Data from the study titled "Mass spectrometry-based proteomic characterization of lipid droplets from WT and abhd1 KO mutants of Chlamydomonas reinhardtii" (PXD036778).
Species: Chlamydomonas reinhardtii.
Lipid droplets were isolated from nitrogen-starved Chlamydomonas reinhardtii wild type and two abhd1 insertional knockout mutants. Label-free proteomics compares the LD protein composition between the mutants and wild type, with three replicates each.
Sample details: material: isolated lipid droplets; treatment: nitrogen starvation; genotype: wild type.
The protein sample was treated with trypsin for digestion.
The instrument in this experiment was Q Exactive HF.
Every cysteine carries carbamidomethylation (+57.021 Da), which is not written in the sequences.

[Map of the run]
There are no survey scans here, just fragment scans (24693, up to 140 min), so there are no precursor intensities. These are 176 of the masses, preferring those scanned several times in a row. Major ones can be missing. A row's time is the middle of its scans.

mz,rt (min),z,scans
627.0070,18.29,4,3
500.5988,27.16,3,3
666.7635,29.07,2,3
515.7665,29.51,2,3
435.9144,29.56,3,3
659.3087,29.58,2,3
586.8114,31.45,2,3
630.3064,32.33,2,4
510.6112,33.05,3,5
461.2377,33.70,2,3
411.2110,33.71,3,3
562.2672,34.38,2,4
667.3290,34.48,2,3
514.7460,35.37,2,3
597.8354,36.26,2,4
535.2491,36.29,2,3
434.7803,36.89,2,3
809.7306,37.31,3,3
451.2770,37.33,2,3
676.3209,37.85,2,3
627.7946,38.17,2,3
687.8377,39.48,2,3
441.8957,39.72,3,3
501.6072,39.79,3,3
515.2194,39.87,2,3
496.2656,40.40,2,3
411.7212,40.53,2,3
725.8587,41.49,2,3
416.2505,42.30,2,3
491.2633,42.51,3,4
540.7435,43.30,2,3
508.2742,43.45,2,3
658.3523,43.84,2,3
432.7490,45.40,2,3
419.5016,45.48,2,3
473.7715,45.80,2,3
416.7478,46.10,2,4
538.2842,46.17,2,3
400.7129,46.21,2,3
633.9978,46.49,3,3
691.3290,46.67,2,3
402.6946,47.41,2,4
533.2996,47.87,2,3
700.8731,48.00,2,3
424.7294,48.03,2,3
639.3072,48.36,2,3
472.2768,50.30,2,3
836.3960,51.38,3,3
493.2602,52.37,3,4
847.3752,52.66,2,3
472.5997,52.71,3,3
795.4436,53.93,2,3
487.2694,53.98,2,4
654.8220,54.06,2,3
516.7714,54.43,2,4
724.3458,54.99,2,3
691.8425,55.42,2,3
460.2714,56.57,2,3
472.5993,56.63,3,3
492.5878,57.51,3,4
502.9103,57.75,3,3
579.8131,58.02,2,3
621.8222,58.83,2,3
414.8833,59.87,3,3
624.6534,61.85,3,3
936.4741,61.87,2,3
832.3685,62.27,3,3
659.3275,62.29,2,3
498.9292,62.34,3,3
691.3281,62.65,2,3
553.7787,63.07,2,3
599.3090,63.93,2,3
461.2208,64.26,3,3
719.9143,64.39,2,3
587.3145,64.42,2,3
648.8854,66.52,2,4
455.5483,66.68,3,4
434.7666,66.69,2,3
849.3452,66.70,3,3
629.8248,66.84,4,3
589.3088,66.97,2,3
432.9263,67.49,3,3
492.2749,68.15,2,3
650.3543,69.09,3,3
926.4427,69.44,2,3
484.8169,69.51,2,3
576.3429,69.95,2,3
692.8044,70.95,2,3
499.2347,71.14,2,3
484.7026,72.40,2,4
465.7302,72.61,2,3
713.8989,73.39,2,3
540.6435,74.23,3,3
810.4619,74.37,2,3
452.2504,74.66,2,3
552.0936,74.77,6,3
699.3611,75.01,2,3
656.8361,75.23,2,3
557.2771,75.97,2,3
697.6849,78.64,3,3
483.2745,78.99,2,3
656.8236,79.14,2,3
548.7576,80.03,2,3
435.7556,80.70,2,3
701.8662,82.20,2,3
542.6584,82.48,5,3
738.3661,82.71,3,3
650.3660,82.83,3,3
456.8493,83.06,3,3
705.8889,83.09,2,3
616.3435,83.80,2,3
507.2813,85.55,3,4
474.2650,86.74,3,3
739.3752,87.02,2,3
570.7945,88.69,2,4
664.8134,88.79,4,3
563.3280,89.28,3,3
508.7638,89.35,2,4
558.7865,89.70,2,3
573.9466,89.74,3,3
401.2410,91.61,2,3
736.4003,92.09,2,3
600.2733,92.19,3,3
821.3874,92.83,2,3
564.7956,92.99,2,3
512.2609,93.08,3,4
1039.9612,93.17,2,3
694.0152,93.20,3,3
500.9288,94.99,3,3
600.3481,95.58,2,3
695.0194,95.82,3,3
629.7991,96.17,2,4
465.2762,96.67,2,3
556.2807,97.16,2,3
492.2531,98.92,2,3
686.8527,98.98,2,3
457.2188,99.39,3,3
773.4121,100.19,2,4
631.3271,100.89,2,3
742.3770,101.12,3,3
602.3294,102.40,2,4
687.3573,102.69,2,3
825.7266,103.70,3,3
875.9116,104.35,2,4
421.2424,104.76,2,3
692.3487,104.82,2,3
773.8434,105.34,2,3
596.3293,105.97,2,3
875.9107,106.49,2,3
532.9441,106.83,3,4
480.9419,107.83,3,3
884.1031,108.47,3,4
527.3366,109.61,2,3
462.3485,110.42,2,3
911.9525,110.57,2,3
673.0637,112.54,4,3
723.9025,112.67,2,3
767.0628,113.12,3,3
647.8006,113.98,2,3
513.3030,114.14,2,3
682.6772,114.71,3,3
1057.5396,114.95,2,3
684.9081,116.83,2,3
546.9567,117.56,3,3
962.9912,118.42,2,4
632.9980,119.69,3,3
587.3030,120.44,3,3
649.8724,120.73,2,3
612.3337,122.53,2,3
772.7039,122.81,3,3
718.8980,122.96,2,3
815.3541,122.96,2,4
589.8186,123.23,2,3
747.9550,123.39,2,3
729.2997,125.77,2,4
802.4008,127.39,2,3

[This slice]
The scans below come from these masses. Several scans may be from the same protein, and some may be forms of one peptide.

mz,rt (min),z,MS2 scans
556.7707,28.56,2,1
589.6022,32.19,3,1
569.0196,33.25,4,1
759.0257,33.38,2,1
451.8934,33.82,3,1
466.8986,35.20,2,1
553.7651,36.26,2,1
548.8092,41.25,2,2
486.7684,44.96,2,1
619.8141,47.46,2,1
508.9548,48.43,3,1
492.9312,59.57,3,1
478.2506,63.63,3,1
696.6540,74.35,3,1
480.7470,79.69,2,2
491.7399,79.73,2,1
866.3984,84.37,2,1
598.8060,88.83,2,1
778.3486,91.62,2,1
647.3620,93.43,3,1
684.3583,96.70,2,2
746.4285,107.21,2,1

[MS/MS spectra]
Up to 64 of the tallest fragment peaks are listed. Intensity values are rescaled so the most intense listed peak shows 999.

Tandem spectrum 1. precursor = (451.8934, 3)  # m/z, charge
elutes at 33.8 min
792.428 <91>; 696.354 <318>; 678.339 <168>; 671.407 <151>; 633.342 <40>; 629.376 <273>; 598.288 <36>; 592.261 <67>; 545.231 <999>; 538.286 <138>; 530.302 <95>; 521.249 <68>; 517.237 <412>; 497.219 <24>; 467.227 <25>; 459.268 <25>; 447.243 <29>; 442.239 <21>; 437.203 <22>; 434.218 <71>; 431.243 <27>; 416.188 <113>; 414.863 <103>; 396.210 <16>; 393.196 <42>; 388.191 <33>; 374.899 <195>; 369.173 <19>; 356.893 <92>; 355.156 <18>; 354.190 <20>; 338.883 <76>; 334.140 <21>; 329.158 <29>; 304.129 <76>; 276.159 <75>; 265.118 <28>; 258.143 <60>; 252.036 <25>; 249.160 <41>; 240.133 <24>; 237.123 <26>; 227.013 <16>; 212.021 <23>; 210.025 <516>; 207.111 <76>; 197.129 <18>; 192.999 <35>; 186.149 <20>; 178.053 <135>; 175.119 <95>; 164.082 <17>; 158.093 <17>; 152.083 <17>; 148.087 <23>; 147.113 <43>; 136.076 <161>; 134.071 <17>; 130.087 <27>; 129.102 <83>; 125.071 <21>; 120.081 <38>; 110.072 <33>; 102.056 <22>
Candidate sequences:
1. GRDSEIGTYVEK (confidence 99%)
Source protein: Uncharacterized protein (CHLRE_12g535950v5, A8IVJ7)
Matched peaks: y1 = 147.113, y2 = 276.159, y4 = 538.286, y6 = 696.354, b3 = 329.158, b4 = 416.188, b5 = 545.231, y1-H2O = 129.102, y1-NH3 = 130.087, y2-H2O = 258.143, y6-H2O = 678.339, a4 = 388.191, a5 = 517.237, immonium E = 102.056, immonium Y = 136.076

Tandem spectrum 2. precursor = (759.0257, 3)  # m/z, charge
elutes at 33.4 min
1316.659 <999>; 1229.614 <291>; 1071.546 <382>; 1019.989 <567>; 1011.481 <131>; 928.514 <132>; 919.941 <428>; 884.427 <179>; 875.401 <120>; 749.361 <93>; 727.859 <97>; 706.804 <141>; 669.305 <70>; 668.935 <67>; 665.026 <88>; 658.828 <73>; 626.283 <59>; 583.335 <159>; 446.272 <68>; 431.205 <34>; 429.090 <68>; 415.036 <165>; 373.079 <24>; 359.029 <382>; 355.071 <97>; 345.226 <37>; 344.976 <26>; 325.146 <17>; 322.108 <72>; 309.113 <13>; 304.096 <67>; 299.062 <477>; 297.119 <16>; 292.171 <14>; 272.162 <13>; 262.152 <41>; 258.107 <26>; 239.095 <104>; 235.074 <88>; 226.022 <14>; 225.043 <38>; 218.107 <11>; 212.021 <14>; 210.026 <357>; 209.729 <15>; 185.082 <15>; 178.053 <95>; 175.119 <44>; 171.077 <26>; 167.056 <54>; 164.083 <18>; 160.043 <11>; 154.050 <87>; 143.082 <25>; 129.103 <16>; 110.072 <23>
Candidate sequences:
1. SM(+15.99)SLAAQDHSSAGSSSGLHTGLR with an M+2 precursor (confidence 99%)
Source protein: DUF676 domain-containing protein (CHLRE_05g233850v5, A0A2K3DRS6)
Matched peaks: y1 = 175.119, y3 = 345.226, y4 = 446.272, y5 = 583.335, y5(2+) = 292.171, y11 = 1071.546, y13 = 1229.614, y14 = 1316.659, y14(2+) = 658.828, y18(2+) = 884.427, y19(2+) = 919.941, y21(2+) = 1019.989, b2 = 235.074, b3 = 322.108, y18-H2O(2+) = 875.401, y21-NH3(2+) = 1011.481, b2-CH4SO = 171.077, b3-CH4SO = 258.107, b3-H2O = 304.096, internal AA = 143.082, internal SLA = 272.162, immonium H = 110.072

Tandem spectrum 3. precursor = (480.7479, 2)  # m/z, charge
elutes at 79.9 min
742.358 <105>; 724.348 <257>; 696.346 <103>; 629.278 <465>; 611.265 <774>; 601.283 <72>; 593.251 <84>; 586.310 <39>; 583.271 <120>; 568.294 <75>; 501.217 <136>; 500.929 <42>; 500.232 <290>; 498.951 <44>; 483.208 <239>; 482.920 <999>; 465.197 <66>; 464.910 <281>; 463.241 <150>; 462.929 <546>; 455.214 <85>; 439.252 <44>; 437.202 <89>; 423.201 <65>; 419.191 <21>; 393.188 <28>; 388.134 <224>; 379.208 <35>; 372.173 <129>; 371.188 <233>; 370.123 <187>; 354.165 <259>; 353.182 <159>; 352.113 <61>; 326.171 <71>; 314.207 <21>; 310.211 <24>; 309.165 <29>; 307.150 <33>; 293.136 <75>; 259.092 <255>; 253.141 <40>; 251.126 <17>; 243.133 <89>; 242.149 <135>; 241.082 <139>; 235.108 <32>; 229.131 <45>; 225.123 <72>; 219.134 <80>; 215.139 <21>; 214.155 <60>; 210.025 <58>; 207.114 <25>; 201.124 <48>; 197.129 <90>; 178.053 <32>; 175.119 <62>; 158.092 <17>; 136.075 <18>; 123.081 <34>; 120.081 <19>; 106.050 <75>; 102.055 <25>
Candidate sequences:
1. QLEEELLS (confidence 99%)
Source protein: Uncharacterized protein (CHLRE_03g157700v5, A8J7H8)
Matched peaks: y1 = 106.050, y2 = 219.134, b2 = 242.149, b3 = 371.188, b4 = 500.232, b5 = 629.278, b6 = 742.358, y2-H2O = 201.124, y3-H2O = 314.207, b2-NH3 = 225.123, b3-H2O = 353.182, b3-NH3 = 354.165, b4-NH3 = 483.208, b5-H2O = 611.265, b6-H2O = 724.348, a2 = 214.155, a5 = 601.283, internal EEE-H2O = 370.123, internal LEE = 372.173, internal EEE = 388.134, internal LEEE = 501.217, immonium E = 102.055

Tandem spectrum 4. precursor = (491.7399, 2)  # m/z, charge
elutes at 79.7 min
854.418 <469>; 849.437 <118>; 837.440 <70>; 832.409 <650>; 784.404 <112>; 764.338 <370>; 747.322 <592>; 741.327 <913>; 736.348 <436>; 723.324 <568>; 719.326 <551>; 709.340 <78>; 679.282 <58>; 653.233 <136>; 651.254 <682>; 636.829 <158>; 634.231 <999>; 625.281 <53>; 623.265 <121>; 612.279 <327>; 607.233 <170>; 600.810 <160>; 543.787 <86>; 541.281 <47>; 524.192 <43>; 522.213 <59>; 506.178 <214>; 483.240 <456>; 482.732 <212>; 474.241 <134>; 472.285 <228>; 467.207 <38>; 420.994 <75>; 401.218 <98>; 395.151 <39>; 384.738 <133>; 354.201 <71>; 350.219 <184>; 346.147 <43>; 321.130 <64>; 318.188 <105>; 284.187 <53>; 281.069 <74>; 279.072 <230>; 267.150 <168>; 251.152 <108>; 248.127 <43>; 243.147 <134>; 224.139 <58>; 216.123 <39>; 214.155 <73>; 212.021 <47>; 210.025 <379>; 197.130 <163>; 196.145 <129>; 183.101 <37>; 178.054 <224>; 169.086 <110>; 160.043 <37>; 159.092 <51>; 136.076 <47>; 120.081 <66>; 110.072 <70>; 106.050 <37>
Relative to scan 3, this peptide measures about 21.98 Da heavier. The peaks in common include that scan's y1. Shifted by that mass: that scan's b5 to 651.254, b6 to 764.338.
Candidate sequences:
1. QLEEELLS plus a sodium ion in place of a proton (+21.982 Da), site not determined (confidence 90%)
Source protein: Uncharacterized protein (CHLRE_03g157700v5, A8J7H8)
Matched peaks: y1 = 106.050, y4 = 483.240, y5 = 612.279, y6 = 741.327, y7 = 854.418, b5 = 651.254, b6 = 764.338, y6-H2O = 723.324, b2-H2O = 224.139, b5-NH3 = 634.231, b6-NH3 = 747.322, a2 = 214.155, a5 = 623.265, a6 = 736.348, precursor-H2O(2+) = 482.732

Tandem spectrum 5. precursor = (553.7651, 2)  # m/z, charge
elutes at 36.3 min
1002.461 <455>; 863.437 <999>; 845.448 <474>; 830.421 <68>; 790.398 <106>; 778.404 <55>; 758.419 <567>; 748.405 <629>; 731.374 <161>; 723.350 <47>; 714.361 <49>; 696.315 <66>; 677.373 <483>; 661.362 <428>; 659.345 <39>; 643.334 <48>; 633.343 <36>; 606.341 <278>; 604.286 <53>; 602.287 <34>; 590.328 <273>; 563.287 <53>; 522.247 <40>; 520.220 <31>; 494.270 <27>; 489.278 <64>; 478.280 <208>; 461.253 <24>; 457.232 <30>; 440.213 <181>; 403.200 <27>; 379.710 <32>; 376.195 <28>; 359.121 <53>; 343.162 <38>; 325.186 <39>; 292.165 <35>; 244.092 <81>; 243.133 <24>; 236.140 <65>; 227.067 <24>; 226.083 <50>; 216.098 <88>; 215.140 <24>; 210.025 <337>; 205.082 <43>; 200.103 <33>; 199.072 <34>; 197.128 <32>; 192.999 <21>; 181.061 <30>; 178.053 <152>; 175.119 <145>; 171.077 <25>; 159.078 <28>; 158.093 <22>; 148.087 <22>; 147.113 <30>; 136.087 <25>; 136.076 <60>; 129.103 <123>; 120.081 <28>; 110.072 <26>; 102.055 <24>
Candidate sequences:
1. NEDAAQGFVR (confidence 99%)
Source protein: SPX domain-containing protein (CHLRE_09g402775v5, A0A2K3DF66)
Matched peaks: y1 = 175.119, y4 = 478.280, y5 = 606.341, y6 = 677.373, y7 = 748.405, y8 = 863.437, b2 = 244.092, b3 = 359.121, y1-NH3 = 158.093, y4-NH3 = 461.253, y7-NH3 = 731.374, b2-H2O = 226.083, b2-NH3 = 227.067, a2 = 216.098, internal AQ = 200.103, immonium E = 102.055, immonium F = 120.081

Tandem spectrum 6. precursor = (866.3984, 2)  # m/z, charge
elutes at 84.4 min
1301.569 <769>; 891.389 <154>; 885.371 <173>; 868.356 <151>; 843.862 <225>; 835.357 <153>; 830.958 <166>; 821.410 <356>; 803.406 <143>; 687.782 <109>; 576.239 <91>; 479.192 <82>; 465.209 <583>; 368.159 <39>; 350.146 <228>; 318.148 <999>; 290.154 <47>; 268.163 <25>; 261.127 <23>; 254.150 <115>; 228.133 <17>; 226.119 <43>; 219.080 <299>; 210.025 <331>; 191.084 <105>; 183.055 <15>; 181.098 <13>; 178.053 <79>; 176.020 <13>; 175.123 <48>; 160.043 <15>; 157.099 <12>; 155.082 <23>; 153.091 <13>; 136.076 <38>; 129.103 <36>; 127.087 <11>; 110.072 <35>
Candidate sequences:
1. M(+15.99)AVLSDTLQYEPDHP (confidence 90%)
Source protein: Uncharacterized protein (CHLRE_01g045100v5, A8HMY3)
Matched peaks: y3 = 368.159, y4 = 465.209, y7 = 885.371, y11 = 1301.569, b2 = 219.080, b3 = 318.148, y3-H2O = 350.146, y5-H2O = 576.239, y7-NH3 = 868.356, b2-CH4SO = 155.082, b3-CH4SO = 254.150, a2 = 191.084, a3 = 290.154, internal EPDH = 479.192, immonium H = 110.072, immonium Y = 136.076

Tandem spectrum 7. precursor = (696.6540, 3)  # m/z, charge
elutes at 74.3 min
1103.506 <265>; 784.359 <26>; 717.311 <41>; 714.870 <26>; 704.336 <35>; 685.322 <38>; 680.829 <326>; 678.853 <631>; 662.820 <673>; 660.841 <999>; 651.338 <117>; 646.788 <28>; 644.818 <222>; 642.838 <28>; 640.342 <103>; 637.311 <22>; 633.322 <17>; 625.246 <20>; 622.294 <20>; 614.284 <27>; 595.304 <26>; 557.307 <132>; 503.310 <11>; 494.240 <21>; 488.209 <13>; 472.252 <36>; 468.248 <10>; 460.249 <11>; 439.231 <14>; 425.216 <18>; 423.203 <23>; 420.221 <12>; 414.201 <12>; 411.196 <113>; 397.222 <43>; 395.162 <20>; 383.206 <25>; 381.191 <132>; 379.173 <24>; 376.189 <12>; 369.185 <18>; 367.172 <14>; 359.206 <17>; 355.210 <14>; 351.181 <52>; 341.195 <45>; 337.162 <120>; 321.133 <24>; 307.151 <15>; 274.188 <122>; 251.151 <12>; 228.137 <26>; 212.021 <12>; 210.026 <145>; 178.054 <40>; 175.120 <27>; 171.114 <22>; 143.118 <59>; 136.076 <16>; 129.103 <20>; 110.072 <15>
Candidate sequences:
1. GLGAGDLAHEGGFSDM(+15.99)PADVR (confidence 90%)
Source protein: Uncharacterized protein (CHLRE_12g535950v5, A8IVJ7)
Matched peaks: y1 = 175.120, y2 = 274.188, y4 = 460.249, y5 = 557.307, y6 = 704.336, y13(2+) = 717.311, b2 = 171.114, b3 = 228.137, y6-CH4SO = 640.342, a2 = 143.118, immonium H = 110.072

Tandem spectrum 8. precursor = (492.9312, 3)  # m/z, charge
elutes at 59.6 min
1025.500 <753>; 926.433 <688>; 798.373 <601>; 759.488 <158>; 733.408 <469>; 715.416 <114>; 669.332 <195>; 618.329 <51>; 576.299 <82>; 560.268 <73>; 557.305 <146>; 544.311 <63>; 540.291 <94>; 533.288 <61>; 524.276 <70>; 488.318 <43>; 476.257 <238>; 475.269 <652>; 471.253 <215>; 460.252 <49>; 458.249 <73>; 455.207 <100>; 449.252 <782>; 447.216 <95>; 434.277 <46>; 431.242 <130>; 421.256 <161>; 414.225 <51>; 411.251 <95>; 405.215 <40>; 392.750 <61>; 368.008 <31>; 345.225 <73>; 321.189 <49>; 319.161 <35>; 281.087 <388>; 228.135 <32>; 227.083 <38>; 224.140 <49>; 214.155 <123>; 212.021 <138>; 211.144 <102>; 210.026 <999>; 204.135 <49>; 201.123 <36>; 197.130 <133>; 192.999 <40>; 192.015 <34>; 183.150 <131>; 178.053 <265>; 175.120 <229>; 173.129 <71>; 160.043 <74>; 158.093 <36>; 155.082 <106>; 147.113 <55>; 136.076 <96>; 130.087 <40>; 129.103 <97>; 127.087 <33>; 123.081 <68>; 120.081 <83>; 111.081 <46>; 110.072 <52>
Candidate sequences:
1. QLPLVQEEEHVR (confidence 99%)
Source protein: DUF676 domain-containing protein (CHLRE_05g233850v5, A0A2K3DRS6)
Matched peaks: y1 = 175.120, y3 = 411.251, y4 = 540.291, y5 = 669.332, y6 = 798.373, y7 = 926.433, y8 = 1025.500, y10(2+) = 618.329, y1-NH3 = 158.093, y7-NH3(2+) = 455.207, b2-H2O = 224.140, b3-H2O = 321.189, b4-H2O = 434.277, a2 = 214.155, immonium H = 110.072

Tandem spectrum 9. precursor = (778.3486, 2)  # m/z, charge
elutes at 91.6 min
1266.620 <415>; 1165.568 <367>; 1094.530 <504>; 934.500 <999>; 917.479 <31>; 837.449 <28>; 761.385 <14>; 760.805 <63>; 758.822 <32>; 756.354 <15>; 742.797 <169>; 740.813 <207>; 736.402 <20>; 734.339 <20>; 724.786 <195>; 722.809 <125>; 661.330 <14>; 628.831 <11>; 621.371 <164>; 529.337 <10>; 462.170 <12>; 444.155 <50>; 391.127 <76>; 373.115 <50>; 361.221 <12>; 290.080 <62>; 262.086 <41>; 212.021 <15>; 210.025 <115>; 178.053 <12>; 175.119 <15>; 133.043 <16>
Candidate sequences:
1. CETACPTDFLSVR (confidence 99%)
Source protein: Photosystem I iron-sulfur center (psaC, Q00914)
Matched peaks: y1 = 175.119, y3 = 361.221, y5 = 621.371, y6 = 736.402, y7 = 837.449, y8 = 934.500, y9 = 1094.530, y10 = 1165.568, y11 = 1266.620, b2 = 290.080, b3 = 391.127, b4 = 462.170, y8-NH3 = 917.479, b3-H2O = 373.115, b4-H2O = 444.155, a1 = 133.043, a2 = 262.086

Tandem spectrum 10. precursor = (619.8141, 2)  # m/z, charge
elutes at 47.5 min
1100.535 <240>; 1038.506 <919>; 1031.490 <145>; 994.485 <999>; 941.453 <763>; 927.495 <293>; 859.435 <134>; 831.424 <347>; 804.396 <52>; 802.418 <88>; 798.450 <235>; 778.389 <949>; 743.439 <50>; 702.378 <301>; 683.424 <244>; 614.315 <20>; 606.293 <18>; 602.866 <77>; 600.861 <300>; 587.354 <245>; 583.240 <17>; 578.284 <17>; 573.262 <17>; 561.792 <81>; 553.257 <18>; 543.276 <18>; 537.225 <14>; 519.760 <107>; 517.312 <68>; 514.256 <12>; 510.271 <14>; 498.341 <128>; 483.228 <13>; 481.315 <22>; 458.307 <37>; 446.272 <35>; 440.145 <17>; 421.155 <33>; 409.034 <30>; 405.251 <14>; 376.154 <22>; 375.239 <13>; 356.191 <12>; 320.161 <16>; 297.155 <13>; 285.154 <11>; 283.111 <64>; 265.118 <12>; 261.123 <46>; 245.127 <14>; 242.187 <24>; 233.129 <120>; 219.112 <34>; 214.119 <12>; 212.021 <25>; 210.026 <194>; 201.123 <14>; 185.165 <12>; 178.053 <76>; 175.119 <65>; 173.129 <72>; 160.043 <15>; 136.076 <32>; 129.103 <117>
Candidate sequences:
1. TVPYCTAAISR (confidence 99%)
Source protein: DUF676 domain-containing protein (CHLRE_05g233850v5, A0A2K3DRS6)
Matched peaks: y1 = 175.119, y3 = 375.239, y4 = 446.272, y5 = 517.312, y7 = 778.389, y8 = 941.453, y9 = 1038.506, y9(2+) = 519.760, b2 = 201.123, y2-NH3 = 245.127, a2 = 173.129, internal PYC = 421.155, immonium Y = 136.076
Another precursor seems to contribute: M(+15.99)YEDGQPLIR (2+, m/z 619.30): y4 = 498.341, y6 = 683.424, y7 = 798.450, y8 = 927.495

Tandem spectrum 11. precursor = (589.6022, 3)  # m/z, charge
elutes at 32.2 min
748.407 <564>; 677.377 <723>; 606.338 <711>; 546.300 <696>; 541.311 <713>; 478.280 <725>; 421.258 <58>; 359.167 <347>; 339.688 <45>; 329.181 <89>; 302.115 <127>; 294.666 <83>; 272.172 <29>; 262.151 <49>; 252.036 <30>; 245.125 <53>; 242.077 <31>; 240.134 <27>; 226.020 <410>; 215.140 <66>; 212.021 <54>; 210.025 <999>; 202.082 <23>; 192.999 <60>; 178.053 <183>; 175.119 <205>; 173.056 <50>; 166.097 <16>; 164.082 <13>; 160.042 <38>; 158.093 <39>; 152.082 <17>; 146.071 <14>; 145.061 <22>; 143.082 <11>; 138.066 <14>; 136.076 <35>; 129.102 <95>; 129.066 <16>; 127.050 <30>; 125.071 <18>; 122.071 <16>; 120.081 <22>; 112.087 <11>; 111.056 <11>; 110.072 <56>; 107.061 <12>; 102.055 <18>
Compared with scan 5, the neutral mass is about 660.27 Da heavier. The peaks in common include scan 5's y1, y4, y5, y6 and y7.
Candidate sequences:
1. GDSSGEKNEDAAQGFVR (confidence 90%)
Source protein: SPX domain-containing protein (CHLRE_09g402775v5, A0A2K3DF66)
Matched peaks: y1 = 175.119, y3 = 421.258, y4 = 478.280, y5 = 606.338, y6 = 677.377, y7 = 748.407, b2 = 173.056, y1-NH3 = 158.093, b3-H2O = 242.077, a2 = 145.061, internal AA = 143.082, immonium E = 102.055, immonium R-NH3 = 112.087, immonium F = 120.081

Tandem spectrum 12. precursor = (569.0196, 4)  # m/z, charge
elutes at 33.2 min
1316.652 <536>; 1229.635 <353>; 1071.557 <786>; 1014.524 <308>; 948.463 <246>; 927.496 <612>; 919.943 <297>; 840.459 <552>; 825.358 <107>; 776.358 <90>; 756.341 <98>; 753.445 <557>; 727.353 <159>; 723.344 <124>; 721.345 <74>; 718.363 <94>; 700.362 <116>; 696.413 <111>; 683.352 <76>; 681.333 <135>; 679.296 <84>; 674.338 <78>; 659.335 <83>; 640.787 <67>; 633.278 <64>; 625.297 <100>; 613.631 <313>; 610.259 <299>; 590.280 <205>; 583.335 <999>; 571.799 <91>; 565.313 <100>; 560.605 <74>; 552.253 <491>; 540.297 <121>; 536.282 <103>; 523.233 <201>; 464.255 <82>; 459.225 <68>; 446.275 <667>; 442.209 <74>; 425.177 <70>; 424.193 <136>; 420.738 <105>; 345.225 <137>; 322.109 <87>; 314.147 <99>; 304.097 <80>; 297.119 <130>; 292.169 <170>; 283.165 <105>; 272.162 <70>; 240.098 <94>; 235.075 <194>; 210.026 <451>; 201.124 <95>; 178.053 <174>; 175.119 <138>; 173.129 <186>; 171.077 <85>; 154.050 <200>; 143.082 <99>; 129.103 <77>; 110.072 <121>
Candidate sequences:
1. SM(+15.99)SLAAQDHSSAGSSSGLHTGLR (confidence 99%)
Source protein: DUF676 domain-containing protein (CHLRE_05g233850v5, A0A2K3DRS6)
Matched peaks: y1 = 175.119, y3 = 345.225, y4 = 446.275, y5 = 583.335, y5(2+) = 292.169, y6 = 696.413, y7 = 753.445, y8 = 840.459, y8(2+) = 420.738, y9 = 927.496, y9(2+) = 464.255, y10 = 1014.524, y11 = 1071.557, y11(2+) = 536.282, y12(2+) = 571.799, y13 = 1229.635, y14 = 1316.652, y15(2+) = 727.353, y19(2+) = 919.943, y19(3+) = 613.631, b2 = 235.075, b3 = 322.109, y5-H2O = 565.313, y5-H2O(2+) = 283.165, y15-H2O(2+) = 718.363, y16-NH3(2+) = 776.358, b2-CH4SO = 171.077, b3-H2O = 304.097, internal AA = 143.082, internal SL-CO = 173.129, internal SL = 201.124, internal SLA = 272.162, immonium H = 110.072

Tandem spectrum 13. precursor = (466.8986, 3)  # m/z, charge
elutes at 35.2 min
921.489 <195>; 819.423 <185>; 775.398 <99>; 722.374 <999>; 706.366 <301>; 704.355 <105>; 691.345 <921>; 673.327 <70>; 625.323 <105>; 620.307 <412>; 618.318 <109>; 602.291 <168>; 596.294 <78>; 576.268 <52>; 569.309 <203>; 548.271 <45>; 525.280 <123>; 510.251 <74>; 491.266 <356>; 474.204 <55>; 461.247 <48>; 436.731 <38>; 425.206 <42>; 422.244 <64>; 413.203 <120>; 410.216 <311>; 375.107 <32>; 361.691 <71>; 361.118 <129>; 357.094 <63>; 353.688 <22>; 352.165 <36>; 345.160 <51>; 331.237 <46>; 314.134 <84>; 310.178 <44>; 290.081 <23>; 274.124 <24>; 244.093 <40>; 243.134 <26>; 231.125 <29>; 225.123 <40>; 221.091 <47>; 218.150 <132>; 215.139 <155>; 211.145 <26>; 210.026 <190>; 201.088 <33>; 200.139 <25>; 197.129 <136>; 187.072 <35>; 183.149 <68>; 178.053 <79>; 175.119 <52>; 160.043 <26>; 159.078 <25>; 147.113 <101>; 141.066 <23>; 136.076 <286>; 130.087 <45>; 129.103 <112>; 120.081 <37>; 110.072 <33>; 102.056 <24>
Candidate sequences:
1. YGEGASKHFGFAK (confidence 99%)
Source protein: Uncharacterized protein (CHLRE_03g157700v5, A8J7H8)
Matched peaks: y1 = 147.113, y2 = 218.150, y4 = 422.244, y5 = 569.309, y6 = 706.366, y6(2+) = 353.688, y8 = 921.489, y8(2+) = 461.247, y10(2+) = 525.280, y12(2+) = 618.318, b2 = 221.091, y1-H2O = 129.103, y1-NH3 = 130.087, y2-H2O = 200.139, internal GEG = 244.093, internal FGF = 352.165, immonium E = 102.056, immonium H = 110.072, immonium F = 120.081, immonium Y = 136.076

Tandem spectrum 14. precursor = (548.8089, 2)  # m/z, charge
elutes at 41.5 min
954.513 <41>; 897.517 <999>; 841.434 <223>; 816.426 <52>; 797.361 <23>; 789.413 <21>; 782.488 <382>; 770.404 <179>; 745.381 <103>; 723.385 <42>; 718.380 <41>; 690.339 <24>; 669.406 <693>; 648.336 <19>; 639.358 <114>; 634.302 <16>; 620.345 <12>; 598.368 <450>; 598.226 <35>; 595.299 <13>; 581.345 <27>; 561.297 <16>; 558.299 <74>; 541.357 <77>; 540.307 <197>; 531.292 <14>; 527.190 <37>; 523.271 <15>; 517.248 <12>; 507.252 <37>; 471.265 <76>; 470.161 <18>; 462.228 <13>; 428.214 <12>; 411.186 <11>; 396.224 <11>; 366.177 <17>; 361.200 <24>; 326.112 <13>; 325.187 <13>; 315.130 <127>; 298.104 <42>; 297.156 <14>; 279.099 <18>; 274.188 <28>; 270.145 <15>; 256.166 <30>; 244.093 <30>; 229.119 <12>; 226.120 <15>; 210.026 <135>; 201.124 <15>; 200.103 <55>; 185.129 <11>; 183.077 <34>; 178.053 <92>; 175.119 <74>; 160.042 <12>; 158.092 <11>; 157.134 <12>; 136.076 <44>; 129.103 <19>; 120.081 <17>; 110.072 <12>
Candidate sequences:
1. AQDLAGPAVVR (confidence 99%)
Source protein: DUF676 domain-containing protein (CHLRE_05g233850v5, A0A2K3DRS6)
Matched peaks: y1 = 175.119, y2 = 274.188, y6 = 598.368, y7 = 669.406, y8 = 782.488, y9 = 897.517, b2 = 200.103, b3 = 315.130, b4 = 428.214, y1-NH3 = 158.092, y6-NH3 = 581.345, b2-NH3 = 183.077, b3-NH3 = 298.104, b4-NH3 = 411.186, internal LA-CO = 157.134, internal LA = 185.129, internal DL-CO = 201.124, internal AGP = 226.120, internal DL = 229.119, internal QD = 244.093, internal AGPA = 297.156, internal GPAV = 325.187

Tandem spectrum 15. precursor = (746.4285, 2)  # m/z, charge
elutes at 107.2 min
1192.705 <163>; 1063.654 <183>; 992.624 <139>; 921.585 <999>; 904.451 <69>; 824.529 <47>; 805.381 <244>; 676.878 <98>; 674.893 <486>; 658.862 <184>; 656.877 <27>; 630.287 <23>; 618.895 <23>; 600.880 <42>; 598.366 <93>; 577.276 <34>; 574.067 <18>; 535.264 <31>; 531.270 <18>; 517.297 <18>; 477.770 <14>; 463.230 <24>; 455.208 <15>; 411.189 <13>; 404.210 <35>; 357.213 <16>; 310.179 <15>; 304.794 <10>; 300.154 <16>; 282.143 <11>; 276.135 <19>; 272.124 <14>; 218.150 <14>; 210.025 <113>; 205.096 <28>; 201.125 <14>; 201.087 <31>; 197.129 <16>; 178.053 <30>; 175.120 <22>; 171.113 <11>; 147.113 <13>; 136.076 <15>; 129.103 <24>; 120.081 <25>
Candidate sequences:
1. EAVEAAPLLPAAALR (confidence 99%)
Source protein: Peptidase S49 domain-containing protein (CHLRE_06g267700v5, A0A2K3DN59)
Matched peaks: y1 = 175.120, y6 = 598.366, y8 = 824.529, y9 = 921.585, y10 = 992.624, y11 = 1063.654, y12 = 1192.705, b2 = 201.087, b3 = 300.154, b3-H2O = 282.143, b4-H2O = 411.189, internal AV = 171.113, internal EAA = 272.124

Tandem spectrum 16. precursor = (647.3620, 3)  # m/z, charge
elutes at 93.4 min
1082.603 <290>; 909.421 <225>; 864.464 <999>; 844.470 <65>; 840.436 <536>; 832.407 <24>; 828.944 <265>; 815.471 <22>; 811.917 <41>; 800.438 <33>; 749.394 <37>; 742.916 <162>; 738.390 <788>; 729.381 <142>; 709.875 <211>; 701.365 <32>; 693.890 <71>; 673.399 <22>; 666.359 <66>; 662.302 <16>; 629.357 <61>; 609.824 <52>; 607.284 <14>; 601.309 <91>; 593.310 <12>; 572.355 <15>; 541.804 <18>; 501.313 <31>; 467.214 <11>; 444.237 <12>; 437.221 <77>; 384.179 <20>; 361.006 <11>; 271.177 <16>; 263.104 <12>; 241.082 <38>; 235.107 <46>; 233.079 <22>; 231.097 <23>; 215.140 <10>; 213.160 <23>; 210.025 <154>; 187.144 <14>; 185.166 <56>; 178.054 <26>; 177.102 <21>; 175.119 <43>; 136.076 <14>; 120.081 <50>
Candidate sequences:
1. LVAGDVFRPPANSASLAVR (confidence 90%)
Source protein: Transmembrane 9 superfamily member (CHLRE_12g494350v5, A0A2K3D1S0)
Matched peaks: y1 = 175.119, y11 = 1082.603, y11(2+) = 541.804, y14(2+) = 742.916, y15(2+) = 800.438, y16(2+) = 828.944, y17(2+) = 864.464, b2 = 213.160, a2 = 185.166, immonium F = 120.081

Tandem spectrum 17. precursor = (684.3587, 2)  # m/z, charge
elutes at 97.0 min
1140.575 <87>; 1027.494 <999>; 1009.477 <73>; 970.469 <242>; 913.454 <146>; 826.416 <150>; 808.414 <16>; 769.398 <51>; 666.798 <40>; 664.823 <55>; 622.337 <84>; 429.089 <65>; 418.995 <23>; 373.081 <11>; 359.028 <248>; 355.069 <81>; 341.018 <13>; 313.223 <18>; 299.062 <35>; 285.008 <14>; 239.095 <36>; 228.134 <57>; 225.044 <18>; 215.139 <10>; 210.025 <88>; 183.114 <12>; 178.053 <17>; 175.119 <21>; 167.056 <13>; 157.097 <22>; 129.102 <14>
Candidate sequences:
1. VGALGGSGFGSGVFR (confidence 99%)
Source protein: DUF676 domain-containing protein (CHLRE_05g233850v5, A0A2K3DRS6)
Matched peaks: y1 = 175.119, y6 = 622.337, y7 = 769.398, y8 = 826.416, y9 = 913.454, y10 = 970.469, y11 = 1027.494, y12 = 1140.575, b2 = 157.097, b3 = 228.134, y8-H2O = 808.414, y11-H2O = 1009.477, a2 = 129.102

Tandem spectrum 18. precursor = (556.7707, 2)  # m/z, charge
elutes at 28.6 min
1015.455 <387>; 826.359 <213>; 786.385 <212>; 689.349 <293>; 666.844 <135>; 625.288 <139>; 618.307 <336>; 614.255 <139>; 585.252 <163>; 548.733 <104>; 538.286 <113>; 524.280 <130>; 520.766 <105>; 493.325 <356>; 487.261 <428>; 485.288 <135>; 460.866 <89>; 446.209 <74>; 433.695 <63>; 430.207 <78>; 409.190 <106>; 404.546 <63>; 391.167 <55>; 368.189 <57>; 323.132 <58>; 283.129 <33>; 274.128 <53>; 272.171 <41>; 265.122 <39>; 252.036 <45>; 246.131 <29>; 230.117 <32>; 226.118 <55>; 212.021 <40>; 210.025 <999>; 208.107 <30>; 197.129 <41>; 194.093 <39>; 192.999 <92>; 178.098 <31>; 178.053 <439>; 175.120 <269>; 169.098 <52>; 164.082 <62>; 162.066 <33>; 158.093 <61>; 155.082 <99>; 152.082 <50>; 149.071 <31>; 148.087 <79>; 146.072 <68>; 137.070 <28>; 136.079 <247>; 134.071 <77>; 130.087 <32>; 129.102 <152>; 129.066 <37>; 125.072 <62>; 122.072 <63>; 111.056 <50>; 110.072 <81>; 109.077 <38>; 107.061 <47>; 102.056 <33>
Candidate sequences: unknown

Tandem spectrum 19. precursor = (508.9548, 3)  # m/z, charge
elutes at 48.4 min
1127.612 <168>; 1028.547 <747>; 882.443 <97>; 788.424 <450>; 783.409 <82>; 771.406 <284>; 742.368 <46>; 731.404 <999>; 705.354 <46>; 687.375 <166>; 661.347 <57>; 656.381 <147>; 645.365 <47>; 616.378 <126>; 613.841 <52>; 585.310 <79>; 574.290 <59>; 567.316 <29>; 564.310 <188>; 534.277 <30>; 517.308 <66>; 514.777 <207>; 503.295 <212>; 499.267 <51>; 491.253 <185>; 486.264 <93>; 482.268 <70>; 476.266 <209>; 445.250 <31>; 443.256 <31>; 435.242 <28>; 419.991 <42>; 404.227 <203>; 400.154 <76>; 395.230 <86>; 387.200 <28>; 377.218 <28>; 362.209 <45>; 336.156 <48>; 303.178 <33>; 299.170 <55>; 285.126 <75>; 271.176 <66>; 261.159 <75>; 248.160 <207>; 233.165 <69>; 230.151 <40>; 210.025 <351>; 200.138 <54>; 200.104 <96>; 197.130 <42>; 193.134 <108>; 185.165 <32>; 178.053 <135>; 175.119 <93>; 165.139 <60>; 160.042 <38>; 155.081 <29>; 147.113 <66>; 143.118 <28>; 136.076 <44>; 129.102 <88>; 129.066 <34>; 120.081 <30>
Candidate sequences:
1. GAAVVVGSLDGRGPAAK (confidence 99%)
Source protein: DUF676 domain-containing protein (CHLRE_05g233850v5, A0A2K3DRS6)
Matched peaks: y1 = 147.113, y5 = 443.256, y7 = 656.381, y8 = 771.406, y10(2+) = 486.264, y11 = 1028.547, y11(2+) = 514.777, y12 = 1127.612, y12(2+) = 564.310, y13(2+) = 613.841, b2 = 129.066, b3 = 200.104, b4 = 299.170, y1-H2O = 129.102, y2-H2O = 200.138, y3-H2O = 271.176

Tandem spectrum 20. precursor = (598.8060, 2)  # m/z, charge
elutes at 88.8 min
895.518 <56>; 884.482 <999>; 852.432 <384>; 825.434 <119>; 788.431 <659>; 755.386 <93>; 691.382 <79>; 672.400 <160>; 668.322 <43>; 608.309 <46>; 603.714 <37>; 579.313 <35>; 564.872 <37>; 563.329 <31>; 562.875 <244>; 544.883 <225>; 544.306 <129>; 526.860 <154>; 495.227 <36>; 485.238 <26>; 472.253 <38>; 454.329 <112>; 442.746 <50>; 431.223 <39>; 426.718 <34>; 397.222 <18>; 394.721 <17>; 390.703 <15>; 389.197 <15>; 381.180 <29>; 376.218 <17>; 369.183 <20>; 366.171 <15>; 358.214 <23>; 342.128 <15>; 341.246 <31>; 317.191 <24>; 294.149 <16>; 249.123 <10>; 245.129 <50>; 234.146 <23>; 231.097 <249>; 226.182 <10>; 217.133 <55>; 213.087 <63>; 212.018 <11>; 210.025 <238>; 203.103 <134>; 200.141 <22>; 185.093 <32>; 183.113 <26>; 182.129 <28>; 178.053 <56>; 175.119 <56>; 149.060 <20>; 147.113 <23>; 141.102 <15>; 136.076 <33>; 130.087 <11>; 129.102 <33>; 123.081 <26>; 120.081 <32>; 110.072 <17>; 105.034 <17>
Candidate sequences:
1. TELPFLNSM(+15.99)K with an M+1 precursor (confidence 99%)
Source protein: V-type proton ATPase subunit a (CHLRE_04g220350v5, A0A2K3DU84)
Matched peaks: y1 = 147.113, y2 = 294.149, y3 = 381.180, y4 = 495.227, y5 = 608.309, y6 = 755.386, y7 = 852.432, y7(2+) = 426.718, b2 = 231.097, y1-H2O = 129.102, y1-NH3 = 130.087, y4-CH4SO = 431.223, y5-CH4SO = 544.306, y6-CH4SO = 691.382, y6-H2O(2+) = 369.183, y7-CH4SO = 788.431, y7-CH4SO(2+) = 394.721, b2-H2O = 213.087, a2 = 203.103, internal LPF = 358.214, internal PFLN = 472.253, immonium F = 120.081

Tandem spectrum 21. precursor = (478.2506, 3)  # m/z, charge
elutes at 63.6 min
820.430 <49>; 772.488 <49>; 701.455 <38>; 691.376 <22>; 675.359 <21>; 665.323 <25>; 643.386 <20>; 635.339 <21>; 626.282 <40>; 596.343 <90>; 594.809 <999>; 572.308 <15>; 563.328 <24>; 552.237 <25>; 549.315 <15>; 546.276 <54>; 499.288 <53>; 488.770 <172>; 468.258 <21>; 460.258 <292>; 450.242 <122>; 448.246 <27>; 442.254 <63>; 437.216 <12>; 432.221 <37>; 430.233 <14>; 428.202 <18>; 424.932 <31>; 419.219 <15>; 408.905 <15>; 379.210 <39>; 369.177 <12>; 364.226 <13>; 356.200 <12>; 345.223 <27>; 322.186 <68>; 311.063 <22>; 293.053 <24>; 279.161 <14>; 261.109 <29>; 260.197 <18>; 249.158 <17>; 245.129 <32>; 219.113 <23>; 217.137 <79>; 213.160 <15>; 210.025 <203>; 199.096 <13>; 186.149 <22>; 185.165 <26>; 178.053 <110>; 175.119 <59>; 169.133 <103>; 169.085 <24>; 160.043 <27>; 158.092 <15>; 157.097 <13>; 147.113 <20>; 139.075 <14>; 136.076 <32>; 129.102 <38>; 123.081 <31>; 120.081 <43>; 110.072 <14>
Candidate sequences:
1. LMPDREQIAGFR (confidence 99%)
Source protein: SPX domain-containing protein (CHLRE_09g402775v5, A0A2K3DF66)
Matched peaks: y1 = 175.119, y2 = 322.186, y3 = 379.210, y4 = 450.242, y5 = 563.328, y6 = 691.376, y7 = 820.430, y8(2+) = 488.770, y9(2+) = 546.276, y10(2+) = 594.809, b2 = 245.129, y1-NH3 = 158.092, a2 = 217.137, immonium F = 120.081

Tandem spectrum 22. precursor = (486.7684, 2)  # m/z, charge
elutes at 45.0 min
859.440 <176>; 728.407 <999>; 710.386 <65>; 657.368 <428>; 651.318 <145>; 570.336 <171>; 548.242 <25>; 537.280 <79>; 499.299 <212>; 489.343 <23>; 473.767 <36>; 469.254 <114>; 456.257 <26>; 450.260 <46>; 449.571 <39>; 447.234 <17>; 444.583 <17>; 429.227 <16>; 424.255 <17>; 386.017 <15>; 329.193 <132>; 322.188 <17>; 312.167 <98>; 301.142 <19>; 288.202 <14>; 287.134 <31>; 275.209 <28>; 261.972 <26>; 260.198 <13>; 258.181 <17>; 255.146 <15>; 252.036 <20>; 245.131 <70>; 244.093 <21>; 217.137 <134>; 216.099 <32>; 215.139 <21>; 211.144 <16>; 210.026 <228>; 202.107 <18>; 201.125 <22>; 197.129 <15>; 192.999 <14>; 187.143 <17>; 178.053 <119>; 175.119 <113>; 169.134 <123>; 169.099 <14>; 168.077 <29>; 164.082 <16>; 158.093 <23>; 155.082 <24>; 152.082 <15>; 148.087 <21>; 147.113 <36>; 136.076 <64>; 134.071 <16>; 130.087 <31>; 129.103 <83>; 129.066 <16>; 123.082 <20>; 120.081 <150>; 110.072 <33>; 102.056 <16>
Candidate sequences:
1. LMASAGIPGR (confidence 99%)
Source protein: DUF676 domain-containing protein (CHLRE_05g233850v5, A0A2K3DRS6)
Matched peaks: y1 = 175.119, y3 = 329.193, y5 = 499.299, y6 = 570.336, y7 = 657.368, y8 = 728.407, y9 = 859.440, b2 = 245.131, y1-NH3 = 158.093, y3-NH3 = 312.167, a2 = 217.137, internal AG = 129.066, internal PG = 155.082, internal IP = 211.144, internal SAG = 216.099, internal ASAG = 287.134

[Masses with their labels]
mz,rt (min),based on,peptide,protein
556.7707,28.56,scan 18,no label,-
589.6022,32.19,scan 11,GDSSGEKNEDAAQGFVR,SPX domain-containing protein (A0A2K3DF66)
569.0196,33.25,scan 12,SM(+15.99)SLAAQDHSSAGSSSGLHTGLR,DUF676 domain-containing protein (A0A2K3DRS6)
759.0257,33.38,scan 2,SM(+15.99)SLAAQDHSSAGSSSGLHTGLR with an M+2 precursor,DUF676 domain-containing protein (A0A2K3DRS6)
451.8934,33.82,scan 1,GRDSEIGTYVEK,Uncharacterized protein (A8IVJ7)
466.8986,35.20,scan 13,YGEGASKHFGFAK,Uncharacterized protein (A8J7H8)
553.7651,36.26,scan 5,NEDAAQGFVR,SPX domain-containing protein (A0A2K3DF66)
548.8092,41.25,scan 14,AQDLAGPAVVR,DUF676 domain-containing protein (A0A2K3DRS6)
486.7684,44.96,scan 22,LMASAGIPGR,DUF676 domain-containing protein (A0A2K3DRS6)
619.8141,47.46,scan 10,TVPYCTAAISR,DUF676 domain-containing protein (A0A2K3DRS6)
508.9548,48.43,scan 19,GAAVVVGSLDGRGPAAK,DUF676 domain-containing protein (A0A2K3DRS6)
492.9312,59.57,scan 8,QLPLVQEEEHVR,DUF676 domain-containing protein (A0A2K3DRS6)
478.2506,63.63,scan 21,LMPDREQIAGFR,SPX domain-containing protein (A0A2K3DF66)
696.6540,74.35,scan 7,GLGAGDLAHEGGFSDM(+15.99)PADVR,Uncharacterized protein (A8IVJ7)
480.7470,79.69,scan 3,QLEEELLS,Uncharacterized protein (A8J7H8)
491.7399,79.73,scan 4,QLEEELLS with a sodium ion in place of a proton (+21.982 Da); the site is not settled,Uncharacterized protein (A8J7H8)
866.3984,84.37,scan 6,M(+15.99)AVLSDTLQYEPDHP,Uncharacterized protein (A8HMY3)
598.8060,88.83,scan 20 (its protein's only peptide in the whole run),TELPFLNSM(+15.99)K with an M+1 precursor,V-type proton ATPase subunit a (A0A2K3DU84) (rests on one peptide)
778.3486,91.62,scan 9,CETACPTDFLSVR,psaC
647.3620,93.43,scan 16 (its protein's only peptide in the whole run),LVAGDVFRPPANSASLAVR,Transmembrane 9 superfamily member (A0A2K3D1S0) (rests on one peptide)
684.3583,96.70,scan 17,VGALGGSGFGSGVFR,DUF676 domain-containing protein (A0A2K3DRS6)
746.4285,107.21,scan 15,EAVEAAPLLPAAALR,Peptidase S49 domain-containing protein (A0A2K3DN59)

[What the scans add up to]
- Scans 1 and 7: 2 peptides of Uncharacterized protein (CHLRE_12g535950v5, A8IVJ7). These scans cover residues 220-231 and 378-398 of its 733 residues.
- Scans 2, 8, 10, 12, 14, 17, 19 and 22: 7 peptides of DUF676 domain-containing protein (CHLRE_05g233850v5, A0A2K3DRS6). These scans cover residues 280-290, 348-386, 548-570, 757-771 and 911-921 of its 1035 residues.
- Scans 3, 4 and 13: 2 peptides of Uncharacterized protein (CHLRE_03g157700v5, A8J7H8). These scans cover residues 22-34 and 89-96 of its 96 residues.
- Scans 5, 11 and 21: 3 peptides of SPX domain-containing protein (CHLRE_09g402775v5, A0A2K3DF66). These scans cover residues 186-202 and 570-581 of its 778 residues.